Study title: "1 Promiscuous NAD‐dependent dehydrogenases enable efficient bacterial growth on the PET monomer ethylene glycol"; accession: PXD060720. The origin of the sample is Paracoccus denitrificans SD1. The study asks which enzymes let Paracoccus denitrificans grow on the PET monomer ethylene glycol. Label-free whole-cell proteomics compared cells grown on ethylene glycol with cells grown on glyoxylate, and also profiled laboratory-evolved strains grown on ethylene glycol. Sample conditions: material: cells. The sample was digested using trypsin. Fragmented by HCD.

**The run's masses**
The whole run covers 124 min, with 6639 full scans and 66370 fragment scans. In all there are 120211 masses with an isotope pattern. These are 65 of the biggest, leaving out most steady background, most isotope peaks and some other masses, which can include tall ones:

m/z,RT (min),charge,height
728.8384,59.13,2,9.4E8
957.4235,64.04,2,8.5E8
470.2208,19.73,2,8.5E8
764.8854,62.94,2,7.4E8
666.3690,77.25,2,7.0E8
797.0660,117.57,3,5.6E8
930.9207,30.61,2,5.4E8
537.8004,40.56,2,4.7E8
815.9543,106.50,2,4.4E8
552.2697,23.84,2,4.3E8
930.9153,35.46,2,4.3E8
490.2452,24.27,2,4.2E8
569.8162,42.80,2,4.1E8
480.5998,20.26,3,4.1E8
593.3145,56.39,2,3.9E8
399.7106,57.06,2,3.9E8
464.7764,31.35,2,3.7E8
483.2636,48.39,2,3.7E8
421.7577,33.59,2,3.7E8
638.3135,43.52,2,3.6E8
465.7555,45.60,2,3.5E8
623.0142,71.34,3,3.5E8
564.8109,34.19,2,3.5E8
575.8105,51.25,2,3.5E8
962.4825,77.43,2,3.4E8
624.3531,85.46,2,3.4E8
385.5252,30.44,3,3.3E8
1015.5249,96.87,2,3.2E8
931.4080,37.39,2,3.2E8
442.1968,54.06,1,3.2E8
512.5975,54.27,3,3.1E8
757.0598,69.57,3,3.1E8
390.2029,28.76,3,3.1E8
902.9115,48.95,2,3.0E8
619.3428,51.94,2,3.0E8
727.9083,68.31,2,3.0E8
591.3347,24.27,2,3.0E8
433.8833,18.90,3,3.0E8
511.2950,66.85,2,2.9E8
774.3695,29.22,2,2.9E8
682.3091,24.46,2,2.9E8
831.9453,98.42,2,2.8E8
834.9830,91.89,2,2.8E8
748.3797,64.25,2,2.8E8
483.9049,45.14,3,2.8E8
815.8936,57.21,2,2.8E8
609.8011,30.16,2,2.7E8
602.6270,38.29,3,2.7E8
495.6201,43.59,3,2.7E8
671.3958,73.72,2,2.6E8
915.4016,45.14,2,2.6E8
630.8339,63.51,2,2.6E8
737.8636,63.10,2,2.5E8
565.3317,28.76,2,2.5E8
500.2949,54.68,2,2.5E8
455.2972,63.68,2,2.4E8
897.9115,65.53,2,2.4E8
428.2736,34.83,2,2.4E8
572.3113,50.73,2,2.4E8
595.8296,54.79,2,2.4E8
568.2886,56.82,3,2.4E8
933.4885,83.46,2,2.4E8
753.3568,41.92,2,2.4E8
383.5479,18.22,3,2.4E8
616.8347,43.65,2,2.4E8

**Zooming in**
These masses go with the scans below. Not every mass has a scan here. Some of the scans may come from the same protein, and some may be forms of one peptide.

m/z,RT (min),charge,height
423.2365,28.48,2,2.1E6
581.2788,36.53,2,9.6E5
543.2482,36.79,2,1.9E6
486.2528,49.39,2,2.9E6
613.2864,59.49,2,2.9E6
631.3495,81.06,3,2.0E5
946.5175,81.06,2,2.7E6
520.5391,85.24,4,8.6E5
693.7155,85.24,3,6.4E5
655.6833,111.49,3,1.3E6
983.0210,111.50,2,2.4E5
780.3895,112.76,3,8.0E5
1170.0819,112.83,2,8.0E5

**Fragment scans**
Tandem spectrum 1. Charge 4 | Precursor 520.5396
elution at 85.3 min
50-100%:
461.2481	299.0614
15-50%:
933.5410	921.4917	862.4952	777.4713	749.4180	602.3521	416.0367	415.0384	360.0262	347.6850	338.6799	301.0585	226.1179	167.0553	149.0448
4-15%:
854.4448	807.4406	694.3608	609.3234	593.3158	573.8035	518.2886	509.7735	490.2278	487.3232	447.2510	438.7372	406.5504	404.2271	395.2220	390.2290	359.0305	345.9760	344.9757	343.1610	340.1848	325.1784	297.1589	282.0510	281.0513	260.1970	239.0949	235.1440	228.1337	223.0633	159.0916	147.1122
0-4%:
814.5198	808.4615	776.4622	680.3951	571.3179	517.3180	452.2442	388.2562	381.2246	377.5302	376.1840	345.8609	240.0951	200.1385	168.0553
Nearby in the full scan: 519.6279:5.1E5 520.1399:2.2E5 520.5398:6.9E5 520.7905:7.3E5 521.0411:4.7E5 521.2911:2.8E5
Rank 1: REHGLTLNPQALFDVQIK
Confidence: confident, 99%
From: Alpha-1,4 glucan phosphorylase (Pden_4429, A1BAE9)
Peaks accounted for: 147.11 [y1]; 200.14 [int. LN-CO]; 226.12 [int. PQ]; 228.13 [int. LN]; 260.20 [y2]; 297.16 [b5²⁺]; 338.68 [b6-H2O²⁺]; 340.18 [b9³⁺]; 343.16 [int. DVQ]; 347.69 [b6²⁺]; 376.18 [int. LFD]; 388.26 [y3]; 404.23 [b7²⁺]; 406.55 [b11³⁺]; 452.24 [b8-H2O²⁺]; 461.25 [b8²⁺]; 487.32 [y4]; 490.23 [int. FDVQ]; 509.77 [b9²⁺]; 571.32 [y10-NH3²⁺]; 573.80 [b10²⁺]; 593.32 [b5]; 602.35 [y5]; 609.32 [b11²⁺]; 694.36 [b6]; 749.42 [y6]; 807.44 [b7]; 862.50 [y7]; 921.49 [b8]; 933.54 [y8]

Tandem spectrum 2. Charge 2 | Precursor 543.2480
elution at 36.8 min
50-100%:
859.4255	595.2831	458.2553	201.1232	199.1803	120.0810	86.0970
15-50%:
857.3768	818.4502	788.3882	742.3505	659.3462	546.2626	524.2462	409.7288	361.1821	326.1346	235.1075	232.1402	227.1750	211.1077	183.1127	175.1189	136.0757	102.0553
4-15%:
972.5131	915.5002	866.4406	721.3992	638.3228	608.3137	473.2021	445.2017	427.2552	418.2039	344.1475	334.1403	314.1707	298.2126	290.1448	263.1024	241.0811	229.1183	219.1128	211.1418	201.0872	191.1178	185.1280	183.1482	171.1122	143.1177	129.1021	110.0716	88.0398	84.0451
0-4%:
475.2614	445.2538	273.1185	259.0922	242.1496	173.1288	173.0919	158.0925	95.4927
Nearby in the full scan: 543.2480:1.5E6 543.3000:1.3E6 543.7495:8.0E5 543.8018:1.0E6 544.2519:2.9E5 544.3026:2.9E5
Rank 1: EVDFAYADR
Confidence: confident, 99%
From: Alpha-1,4 glucan phosphorylase (Pden_4429, A1BAE9)
Peaks accounted for: 84.05 [imm. E-H2O]; 88.04 [imm. D]; 102.06 [a1]; 120.08 [imm. F]; 136.08 [imm. Y]; 158.09 [y1-NH3]; 175.12 [y1]; 201.12 [a2]; 211.11 [b2-H2O]; 229.12 [b2]; 273.12 [y2-NH3]; 290.14 [y2]; 326.13 [b3-H2O]; 334.14 [int. DFA]; 344.15 [b3]; 361.18 [y3]; 473.20 [b4-H2O]; 524.25 [y4]; 595.28 [y5]; 742.35 [y6]; 857.38 [y7]
Probably mixed in: ILAELQADGR, charge 2, m/z 543.30; its peaks: 227.18 [b2]; 232.14 [y2]; 298.21 [b3]; 418.20 [y4]; 427.26 [b4]; 546.26 [y5]; 659.35 [y6]; 788.39 [y7]; 859.43 [y8]; 972.51 [y9]

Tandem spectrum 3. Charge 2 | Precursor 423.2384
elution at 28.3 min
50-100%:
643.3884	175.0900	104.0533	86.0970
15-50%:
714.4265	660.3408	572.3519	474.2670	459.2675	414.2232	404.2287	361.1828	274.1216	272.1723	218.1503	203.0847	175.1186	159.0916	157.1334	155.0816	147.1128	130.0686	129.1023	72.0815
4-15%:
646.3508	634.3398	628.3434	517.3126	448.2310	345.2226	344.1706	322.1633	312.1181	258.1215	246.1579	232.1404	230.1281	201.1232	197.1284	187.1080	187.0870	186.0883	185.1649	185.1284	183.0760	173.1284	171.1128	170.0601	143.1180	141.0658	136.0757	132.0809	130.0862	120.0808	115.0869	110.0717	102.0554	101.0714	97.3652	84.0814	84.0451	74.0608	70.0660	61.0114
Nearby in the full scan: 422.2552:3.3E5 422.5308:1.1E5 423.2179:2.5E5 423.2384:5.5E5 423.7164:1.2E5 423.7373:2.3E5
Rank 1: MAALNVAR
Confidence: confident, 99%
From: Alpha-1,4 glucan phosphorylase (Pden_4429, A1BAE9)
Peaks accounted for: 72.08 [imm. V]; 86.10 [imm. L/I]; 104.05 [imm. M]; 143.12 [int. VA-CO]; 157.13 [int. AL-CO]; 171.11 [int. VA]; 175.09 [a2]; 175.12 [y1]; 185.13 [int. AL]; 203.08 [b2]; 246.16 [y2]; 274.12 [b3]; 345.22 [y3]; 459.27 [y4]; 572.35 [y5]; 643.39 [y6]; 714.43 [y7]

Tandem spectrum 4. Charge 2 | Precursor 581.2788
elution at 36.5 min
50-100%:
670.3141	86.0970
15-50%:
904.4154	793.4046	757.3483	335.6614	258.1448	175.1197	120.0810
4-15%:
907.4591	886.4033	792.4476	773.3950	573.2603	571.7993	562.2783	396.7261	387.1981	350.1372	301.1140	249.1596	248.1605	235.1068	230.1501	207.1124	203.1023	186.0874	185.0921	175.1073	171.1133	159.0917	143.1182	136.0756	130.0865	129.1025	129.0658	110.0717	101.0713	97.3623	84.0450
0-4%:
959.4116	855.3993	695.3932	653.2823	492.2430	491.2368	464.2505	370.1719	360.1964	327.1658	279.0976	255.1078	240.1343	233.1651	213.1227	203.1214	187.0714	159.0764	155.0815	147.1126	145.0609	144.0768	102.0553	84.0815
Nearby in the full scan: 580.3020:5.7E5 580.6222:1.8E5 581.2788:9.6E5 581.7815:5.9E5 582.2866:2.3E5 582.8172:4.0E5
Rank 1: SGIFSPGEPDR
Confidence: confident, 99%
From: Alpha-1,4 glucan phosphorylase (Pden_4429, A1BAE9)
Peaks accounted for: 84.05 [imm. E-H2O]; 86.10 [imm. L/I]; 102.06 [imm. E]; 120.08 [imm. F]; 143.12 [int. GI-CO]; 145.06 [b2]; 155.08 [int. PG]; 159.08 [int. GE-CO]; 171.11 [int. GI]; 175.12 [y1]; 185.09 [int. SP]; 187.07 [int. GE]; 207.11 [int. FS-CO]; 230.15 [a3]; 235.11 [int. FS]; 240.13 [b3-H2O]; 258.14 [b3]; 335.66 [y6²⁺]; 370.17 [y3-NH3]; 387.20 [y3]; 464.25 [a5]; 492.24 [b5]; 573.26 [y5]; 653.28 [y6-NH3]; 670.31 [y6]; 757.35 [y7]; 886.40 [y8-H2O]; 904.42 [y8]

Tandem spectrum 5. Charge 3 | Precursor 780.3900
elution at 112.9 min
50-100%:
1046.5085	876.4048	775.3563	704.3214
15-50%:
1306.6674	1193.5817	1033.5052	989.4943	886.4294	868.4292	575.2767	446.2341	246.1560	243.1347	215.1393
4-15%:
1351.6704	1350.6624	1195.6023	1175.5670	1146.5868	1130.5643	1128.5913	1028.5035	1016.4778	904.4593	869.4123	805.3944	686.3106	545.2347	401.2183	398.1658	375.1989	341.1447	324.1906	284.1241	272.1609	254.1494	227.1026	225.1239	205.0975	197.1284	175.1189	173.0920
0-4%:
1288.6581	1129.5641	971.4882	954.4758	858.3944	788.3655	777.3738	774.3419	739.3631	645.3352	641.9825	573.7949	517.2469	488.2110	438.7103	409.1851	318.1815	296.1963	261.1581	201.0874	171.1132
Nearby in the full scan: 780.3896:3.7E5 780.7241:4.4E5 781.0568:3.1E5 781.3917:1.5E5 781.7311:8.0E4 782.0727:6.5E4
Rank 1: ELVGPENFFLFGLTAEEAEAR
Confidence: confident, 99%
From: Alpha-1,4 glucan phosphorylase (Pden_4429, A1BAE9)
Peaks accounted for: 171.11 [int. GL]; 173.09 [int. TA]; 175.12 [y1]; 201.09 [int. AE]; 205.10 [int. FG]; 215.14 [a2]; 225.12 [b2-H2O]; 227.10 [int. PE]; 243.13 [b2]; 246.16 [y2]; 254.15 [int. VGP]; 261.16 [int. FL]; 272.16 [int. GLT]; 284.12 [int. GPE]; 318.18 [int. LFG]; 324.19 [b3-H2O]; 341.14 [int. PEN]; 375.20 [y3]; 398.17 [int. GPEN]; 409.19 [int. NFF]; 438.71 [y8²⁺]; 446.23 [y4]; 488.21 [int. PENF]; 575.28 [y5]; 686.31 [y6-H2O]; 704.32 [y6]; 739.36 [b7]; 775.36 [y7]; 858.39 [y8-H2O]; 868.43 [b8-H2O]; 869.41 [b8-NH3]; 876.40 [y8]; 886.43 [b8]; 971.49 [y9-H2O]; 989.49 [y9]; 1016.48 [b9-NH3]; 1028.50 [y10-H2O]; 1033.51 [b9]; 1046.51 [y10]; 1128.59 [b10-H2O]; 1129.56 [b10-NH3]; 1130.56 [b10-NH3 iso1]; 1146.59 [b10]; 1175.57 [y11-H2O]; 1193.58 [y11]; 1288.66 [y12-H2O]; 1306.67 [y12]; 1350.66 [b12]; 1351.67 [b12 iso1]

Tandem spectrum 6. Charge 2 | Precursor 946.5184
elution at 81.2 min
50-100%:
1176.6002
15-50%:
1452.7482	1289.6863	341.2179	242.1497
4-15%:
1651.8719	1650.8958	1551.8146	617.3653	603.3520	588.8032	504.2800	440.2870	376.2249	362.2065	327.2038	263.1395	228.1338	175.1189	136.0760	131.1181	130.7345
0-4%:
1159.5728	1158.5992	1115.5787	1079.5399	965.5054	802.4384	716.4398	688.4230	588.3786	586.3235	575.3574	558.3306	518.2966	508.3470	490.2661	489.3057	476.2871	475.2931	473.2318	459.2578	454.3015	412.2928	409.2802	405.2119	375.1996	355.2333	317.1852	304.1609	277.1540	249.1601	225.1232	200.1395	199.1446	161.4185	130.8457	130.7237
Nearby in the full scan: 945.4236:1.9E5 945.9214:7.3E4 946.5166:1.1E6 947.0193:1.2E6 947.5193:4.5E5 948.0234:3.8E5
Rank 1: LQVVYLPNYNVTLAER
Confidence: confident, 99%
From: Alpha-1,4 glucan phosphorylase (Pden_4429, A1BAE9)
Peaks accounted for: 136.08 [imm. Y]; 175.12 [y1]; 199.14 [int. VV]; 200.14 [int. QV-CO]; 225.12 [b2-NH3]; 228.13 [int. QV]; 242.15 [b2]; 249.16 [int. YL-CO]; 263.14 [int. VY]; 277.15 [int. YL]; 304.16 [y2]; 327.20 [int. QVV]; 341.22 [b3]; 362.21 [int. VVY]; 375.20 [y3]; 376.22 [int. VYL]; 412.29 [a4]; 440.29 [b4]; 475.29 [int. VVYL]; 490.27 [int. QVVY]; 575.36 [a5]; 586.32 [b5-NH3]; 588.80 [y10²⁺]; 603.35 [b5]; 716.44 [b6]; 802.44 [y7]; 965.51 [y8]; 1079.54 [y9]; 1158.60 [y10-H2O]; 1159.57 [y10-NH3]; 1176.60 [y10]; 1289.69 [y11]; 1452.75 [y12]; 1551.81 [y13]; 1650.90 [y14]

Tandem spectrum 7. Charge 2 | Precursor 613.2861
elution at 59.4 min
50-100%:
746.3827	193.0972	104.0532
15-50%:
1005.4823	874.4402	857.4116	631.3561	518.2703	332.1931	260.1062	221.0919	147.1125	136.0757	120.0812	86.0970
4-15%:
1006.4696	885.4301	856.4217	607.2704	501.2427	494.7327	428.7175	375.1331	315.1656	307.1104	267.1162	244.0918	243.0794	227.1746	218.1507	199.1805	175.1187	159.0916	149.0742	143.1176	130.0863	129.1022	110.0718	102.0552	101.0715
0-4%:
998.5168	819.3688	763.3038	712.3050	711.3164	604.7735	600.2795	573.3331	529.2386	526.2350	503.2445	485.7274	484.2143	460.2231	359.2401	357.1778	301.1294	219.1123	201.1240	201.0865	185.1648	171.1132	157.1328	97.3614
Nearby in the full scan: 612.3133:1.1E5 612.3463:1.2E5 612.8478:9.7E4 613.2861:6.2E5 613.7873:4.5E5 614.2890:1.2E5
Rank 1: GYMQDIWNAK
Confidence: confident, 99%
From: Alpha-1,4 glucan phosphorylase (Pden_4429, A1BAE9)
Peaks accounted for: 86.10 [imm. L/I]; 101.07 [imm. Q]; 104.05 [imm. M]; 129.10 [y1-H2O]; 130.09 [y1-NH3]; 136.08 [imm. Y]; 147.11 [y1]; 159.09 [imm. W]; 193.10 [a2]; 201.12 [y2-NH3]; 218.15 [y2]; 221.09 [b2]; 244.09 [int. QD]; 260.11 [int. MQ]; 301.13 [int. WN]; 315.17 [y3-NH3]; 332.19 [y3]; 357.18 [int. QDI]; 375.13 [int. MQD]; 428.72 [y7-H2O²⁺]; 494.73 [y8-NH3²⁺]; 501.24 [y4-NH3]; 503.24 [y8²⁺]; 518.27 [y4]; 529.24 [int. DIWN]; 604.77 [precursor-NH3²⁺]; 631.36 [y5]; 746.38 [y6]; 857.41 [y7-NH3]; 874.44 [y7]; 1005.48 [y8]

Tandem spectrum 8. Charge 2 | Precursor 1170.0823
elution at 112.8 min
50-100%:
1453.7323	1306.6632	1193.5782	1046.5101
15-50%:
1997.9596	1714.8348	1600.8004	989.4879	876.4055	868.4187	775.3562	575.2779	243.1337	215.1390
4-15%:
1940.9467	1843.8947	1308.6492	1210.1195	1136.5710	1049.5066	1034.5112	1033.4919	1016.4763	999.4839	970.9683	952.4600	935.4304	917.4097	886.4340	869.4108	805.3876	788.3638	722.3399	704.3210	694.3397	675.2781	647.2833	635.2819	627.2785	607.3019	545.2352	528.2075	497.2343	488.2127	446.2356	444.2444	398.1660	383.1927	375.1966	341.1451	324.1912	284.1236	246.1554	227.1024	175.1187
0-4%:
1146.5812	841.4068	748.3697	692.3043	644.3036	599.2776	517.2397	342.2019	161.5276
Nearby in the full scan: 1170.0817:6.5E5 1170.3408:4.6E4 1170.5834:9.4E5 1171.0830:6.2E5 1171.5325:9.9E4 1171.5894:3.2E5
Same neutral mass as scan 5, in a different charge state and at about the same time. The peaks in common include scan 5's y5, y6, y7, y8, y9, y10, y11 and y12.
Rank 1: ELVGPENFFLFGLTAEEAEAR
Confidence: confident, 99%
From: Alpha-1,4 glucan phosphorylase (Pden_4429, A1BAE9)
Peaks accounted for: 175.12 [y1]; 215.14 [a2]; 227.10 [int. PE]; 243.13 [b2]; 246.16 [y2]; 284.12 [int. GPE]; 324.19 [b3-H2O]; 341.15 [int. PEN]; 342.20 [b3]; 375.20 [y3]; 383.19 [int. VGPE]; 398.17 [int. GPEN]; 446.24 [y4]; 488.21 [int. PENF]; 575.28 [y5]; 607.30 [b6-H2O]; 635.28 [int. PENFF]; 704.32 [y6]; 722.34 [b7-NH3]; 748.37 [int. PENFFL]; 775.36 [y7]; 868.42 [b8-H2O]; 869.41 [b8-NH3]; 876.41 [y8]; 886.43 [b8]; 970.97 [y17²⁺]; 989.49 [y9]; 999.48 [y18²⁺]; 1016.48 [b9-NH3]; 1033.49 [b9]; 1046.51 [y10]; 1146.58 [b10]; 1193.58 [y11]; 1306.66 [y12]; 1453.73 [y13]; 1600.80 [y14]; 1714.83 [y15]; 1843.89 [y16]; 1940.95 [y17]; 1997.96 [y18]

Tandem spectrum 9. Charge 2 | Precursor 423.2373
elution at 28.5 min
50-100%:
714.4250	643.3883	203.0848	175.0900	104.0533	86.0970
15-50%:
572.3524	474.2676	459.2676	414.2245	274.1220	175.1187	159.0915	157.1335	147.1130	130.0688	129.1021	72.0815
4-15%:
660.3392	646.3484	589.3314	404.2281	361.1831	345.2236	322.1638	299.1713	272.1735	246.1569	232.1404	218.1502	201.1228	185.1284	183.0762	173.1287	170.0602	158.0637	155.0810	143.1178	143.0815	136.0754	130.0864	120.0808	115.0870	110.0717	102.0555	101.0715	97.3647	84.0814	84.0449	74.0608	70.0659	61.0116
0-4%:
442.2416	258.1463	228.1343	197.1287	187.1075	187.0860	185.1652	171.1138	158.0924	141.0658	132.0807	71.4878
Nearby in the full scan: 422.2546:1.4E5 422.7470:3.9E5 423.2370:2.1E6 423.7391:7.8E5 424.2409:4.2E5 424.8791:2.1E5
Same precursor as scan 3 and at about the same time. Shared peaks include that scan's b3, y1, y2, y3, y4, y5, y6 and y7.
Rank 1: MAALNVAR
Confidence: confident, 99%
From: Alpha-1,4 glucan phosphorylase (Pden_4429, A1BAE9)
Peaks accounted for: 72.08 [imm. V]; 86.10 [imm. L/I]; 104.05 [imm. M]; 115.09 [int. AA-CO]; 143.08 [int. AA]; 143.12 [int. VA-CO]; 157.13 [int. AL-CO]; 158.09 [y1-NH3]; 171.11 [int. VA]; 175.09 [a2]; 175.12 [y1]; 185.13 [int. AL]; 203.08 [b2]; 228.13 [int. LN]; 246.16 [y2]; 274.12 [b3]; 299.17 [int. ALN]; 345.22 [y3]; 442.24 [y4-NH3]; 459.27 [y4]; 572.35 [y5]; 643.39 [y6]; 714.43 [y7]

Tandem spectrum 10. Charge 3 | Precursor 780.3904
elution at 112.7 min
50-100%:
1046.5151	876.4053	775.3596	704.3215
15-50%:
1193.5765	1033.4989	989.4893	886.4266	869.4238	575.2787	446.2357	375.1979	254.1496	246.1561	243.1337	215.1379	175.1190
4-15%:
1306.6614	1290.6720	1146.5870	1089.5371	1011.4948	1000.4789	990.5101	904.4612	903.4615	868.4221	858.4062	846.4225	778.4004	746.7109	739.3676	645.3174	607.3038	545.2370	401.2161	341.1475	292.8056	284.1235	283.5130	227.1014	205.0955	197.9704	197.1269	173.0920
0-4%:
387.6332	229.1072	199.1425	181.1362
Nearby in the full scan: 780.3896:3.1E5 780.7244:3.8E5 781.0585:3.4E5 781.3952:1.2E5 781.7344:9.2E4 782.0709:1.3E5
The same neutral mass as scan 8, at another charge and at about the same time. Recurring here: that scan's y5, y6, y7, y8, y9, y10, y11 and y12.
Rank 1: ELVGPENFFLFGLTAEEAEAR
Confidence: confident, 99%
From: Alpha-1,4 glucan phosphorylase (Pden_4429, A1BAE9)
Peaks accounted for: 173.09 [int. TA]; 175.12 [y1]; 205.10 [int. FG]; 215.14 [a2]; 227.10 [int. PE]; 243.13 [b2]; 246.16 [y2]; 254.15 [int. VGP]; 284.12 [int. GPE]; 341.15 [int. PEN]; 375.20 [y3]; 446.24 [y4]; 575.28 [y5]; 607.30 [b6-H2O]; 645.32 [y12-NH3²⁺]; 704.32 [y6]; 739.37 [b7]; 775.36 [y7]; 868.42 [b8-H2O]; 876.41 [y8]; 886.43 [b8]; 989.49 [y9]; 1033.50 [b9]; 1046.52 [y10]; 1146.59 [b10]; 1193.58 [y11]; 1306.66 [y12]

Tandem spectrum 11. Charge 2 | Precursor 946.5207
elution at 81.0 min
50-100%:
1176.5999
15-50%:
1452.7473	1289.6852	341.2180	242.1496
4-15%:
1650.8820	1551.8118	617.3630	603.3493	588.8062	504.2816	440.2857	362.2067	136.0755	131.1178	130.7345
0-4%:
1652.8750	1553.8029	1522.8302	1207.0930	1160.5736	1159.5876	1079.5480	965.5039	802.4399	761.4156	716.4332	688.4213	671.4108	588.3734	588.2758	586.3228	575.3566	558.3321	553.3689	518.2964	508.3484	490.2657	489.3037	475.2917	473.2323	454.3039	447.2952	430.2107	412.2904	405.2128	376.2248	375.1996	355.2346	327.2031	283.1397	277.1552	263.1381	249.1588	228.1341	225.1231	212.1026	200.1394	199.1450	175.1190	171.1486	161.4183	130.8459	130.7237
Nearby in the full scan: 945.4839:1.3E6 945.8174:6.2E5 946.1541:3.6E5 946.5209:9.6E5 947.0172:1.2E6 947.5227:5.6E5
Same precursor as scan 6 and at about the same time. Recurring here: scan 6's y8, y9, y10, y10²⁺, y11, y12, y13 and y14.
Rank 1: LQVVYLPNYNVTLAER
Confidence: confident, 99%
From: Alpha-1,4 glucan phosphorylase (Pden_4429, A1BAE9)
Peaks accounted for: 136.08 [imm. Y]; 171.15 [int. VV-CO]; 175.12 [y1]; 199.15 [int. VV]; 200.14 [int. QV-CO]; 212.10 [int. PN]; 225.12 [b2-NH3]; 228.13 [int. QV]; 242.15 [b2]; 249.16 [int. YL-CO]; 263.14 [int. VY]; 277.16 [int. YL]; 327.20 [int. QVV]; 341.22 [b3]; 362.21 [int. VVY]; 375.20 [y3]; 376.22 [int. VYL]; 412.29 [a4]; 440.29 [b4]; 475.29 [int. VVYL]; 490.27 [int. QVVY]; 575.36 [a5]; 586.32 [b5-NH3]; 588.28 [int. PNYNV]; 588.81 [y10²⁺]; 603.35 [b5]; 716.43 [b6]; 802.44 [y7]; 965.50 [y8]; 1079.55 [y9]; 1176.60 [y10]; 1289.69 [y11]; 1452.75 [y12]; 1551.81 [y13]; 1650.88 [y14]

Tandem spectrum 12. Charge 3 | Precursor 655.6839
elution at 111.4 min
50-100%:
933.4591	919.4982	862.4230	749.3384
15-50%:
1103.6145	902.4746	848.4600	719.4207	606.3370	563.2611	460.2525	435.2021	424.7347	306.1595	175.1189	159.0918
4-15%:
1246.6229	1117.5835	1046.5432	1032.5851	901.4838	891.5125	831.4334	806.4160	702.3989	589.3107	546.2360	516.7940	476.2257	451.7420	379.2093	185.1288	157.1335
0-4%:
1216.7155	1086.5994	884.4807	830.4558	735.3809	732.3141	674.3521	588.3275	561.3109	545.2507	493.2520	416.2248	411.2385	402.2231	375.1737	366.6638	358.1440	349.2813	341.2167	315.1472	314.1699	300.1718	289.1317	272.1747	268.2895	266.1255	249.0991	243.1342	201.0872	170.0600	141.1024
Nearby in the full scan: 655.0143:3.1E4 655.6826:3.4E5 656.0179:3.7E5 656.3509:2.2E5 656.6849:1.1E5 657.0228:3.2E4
Rank 1: QHLNILEAIALWQEMR
Confidence: confident, 99%
From: Alpha-1,4 glucan phosphorylase (Pden_4429, A1BAE9)
Peaks accounted for: 157.13 [int. AI-CO]; 159.09 [imm. W]; 175.12 [y1]; 185.13 [int. AI]; 201.09 [int. EA]; 243.13 [int. LE]; 249.10 [b2-NH3]; 266.13 [b2]; 272.17 [int. LW-CO]; 289.13 [y2-NH3]; 300.17 [int. LW]; 306.16 [y2]; 314.17 [int. LEA]; 315.15 [int. WQ]; 341.22 [int. LNI]; 366.66 [y5-NH3²⁺]; 375.17 [y5²⁺]; 379.21 [b3]; 416.22 [b7-NH3²⁺]; 424.73 [b7²⁺]; 435.20 [y3]; 451.74 [b8-NH3²⁺]; 460.25 [b8²⁺]; 476.23 [b4-NH3]; 493.25 [b4]; 516.79 [b9²⁺]; 545.25 [y4-H2O]; 546.24 [y4-NH3]; 563.26 [y4]; 588.33 [b5-H2O]; 589.31 [b5-NH3]; 606.34 [b5]; 702.40 [b6-NH3]; 719.42 [b6]; 732.31 [y5-NH3]; 749.34 [y5]; 831.43 [b7-NH3]; 848.46 [b7]; 862.42 [y6]; 901.48 [b8-H2O]; 902.47 [b8-NH3]; 919.50 [b8]; 933.46 [y7]; 1032.59 [b9]; 1046.54 [y8]; 1086.60 [b10-NH3]; 1103.61 [b10]; 1117.58 [y9]; 1216.72 [b11]; 1246.62 [y10]

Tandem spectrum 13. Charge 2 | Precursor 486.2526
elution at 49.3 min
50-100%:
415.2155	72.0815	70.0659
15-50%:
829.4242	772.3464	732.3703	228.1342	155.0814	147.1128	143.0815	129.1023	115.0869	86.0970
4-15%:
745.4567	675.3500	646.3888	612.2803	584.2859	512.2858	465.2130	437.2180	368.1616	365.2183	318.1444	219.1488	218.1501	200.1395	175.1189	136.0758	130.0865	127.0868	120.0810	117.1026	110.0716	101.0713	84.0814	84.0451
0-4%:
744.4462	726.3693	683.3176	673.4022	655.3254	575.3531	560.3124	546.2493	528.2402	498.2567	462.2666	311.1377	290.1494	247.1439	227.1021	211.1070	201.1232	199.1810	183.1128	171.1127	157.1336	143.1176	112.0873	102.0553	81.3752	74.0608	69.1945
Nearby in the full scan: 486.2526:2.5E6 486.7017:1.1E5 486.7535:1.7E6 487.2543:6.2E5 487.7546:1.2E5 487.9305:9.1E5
Rank 1: AAPGYFFAK
Confidence: confident, 99%
From: Alpha-1,4 glucan phosphorylase (Pden_4429, A1BAE9)
Peaks accounted for: 70.07 [imm. P]; 84.08 [imm. K-NH3]; 115.09 [a2]; 120.08 [imm. F]; 127.09 [int. PG-CO]; 129.10 [y1-H2O]; 130.09 [y1-NH3]; 136.08 [imm. Y]; 143.08 [b2]; 147.11 [y1]; 155.08 [int. PG]; 200.14 [y2-H2O]; 201.12 [y2-NH3]; 218.15 [y2]; 311.14 [int. YF]; 318.14 [int. PGY]; 365.22 [y3]; 368.16 [int. GYF]; 415.22 [y7²⁺]; 465.21 [int. PGYF]; 512.29 [y4]; 612.28 [int. PGYFF]; 675.35 [y5]; 683.32 [int. PGYFFA]; 732.37 [y6]; 829.42 [y7]

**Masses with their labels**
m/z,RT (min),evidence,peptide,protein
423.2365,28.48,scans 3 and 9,MAALNVAR,"Alpha-1,4 glucan phosphorylase (A1BAE9)"
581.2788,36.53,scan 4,SGIFSPGEPDR,"Alpha-1,4 glucan phosphorylase (A1BAE9)"
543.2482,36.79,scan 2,EVDFAYADR,"Alpha-1,4 glucan phosphorylase (A1BAE9)"
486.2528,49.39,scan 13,AAPGYFFAK,"Alpha-1,4 glucan phosphorylase (A1BAE9)"
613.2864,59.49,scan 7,GYMQDIWNAK,"Alpha-1,4 glucan phosphorylase (A1BAE9)"
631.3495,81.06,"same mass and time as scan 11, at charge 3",LQVVYLPNYNVTLAER,"Alpha-1,4 glucan phosphorylase (A1BAE9)"
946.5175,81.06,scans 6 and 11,LQVVYLPNYNVTLAER,"Alpha-1,4 glucan phosphorylase (A1BAE9)"
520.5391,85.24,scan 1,REHGLTLNPQALFDVQIK,"Alpha-1,4 glucan phosphorylase (A1BAE9)"
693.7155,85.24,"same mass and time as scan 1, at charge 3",REHGLTLNPQALFDVQIK,"Alpha-1,4 glucan phosphorylase (A1BAE9)"
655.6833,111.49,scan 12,QHLNILEAIALWQEMR,"Alpha-1,4 glucan phosphorylase (A1BAE9)"
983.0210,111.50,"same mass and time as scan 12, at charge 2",QHLNILEAIALWQEMR,"Alpha-1,4 glucan phosphorylase (A1BAE9)"
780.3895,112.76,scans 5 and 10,ELVGPENFFLFGLTAEEAEAR,"Alpha-1,4 glucan phosphorylase (A1BAE9)"
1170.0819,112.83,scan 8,ELVGPENFFLFGLTAEEAEAR,"Alpha-1,4 glucan phosphorylase (A1BAE9)"

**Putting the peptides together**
- Scans 1, 2, 3, 4, 5, 6, 7, 8, 9, 10, 11, 12 and 13: 9 peptides of Alpha-1,4 glucan phosphorylase (Pden_4429, A1BAE9). These scans cover residues 515-532, 540-555, 573-581, 604-619, 665-685, 711-721, 750-758, 764-771 and 783-792 of its 798 residues.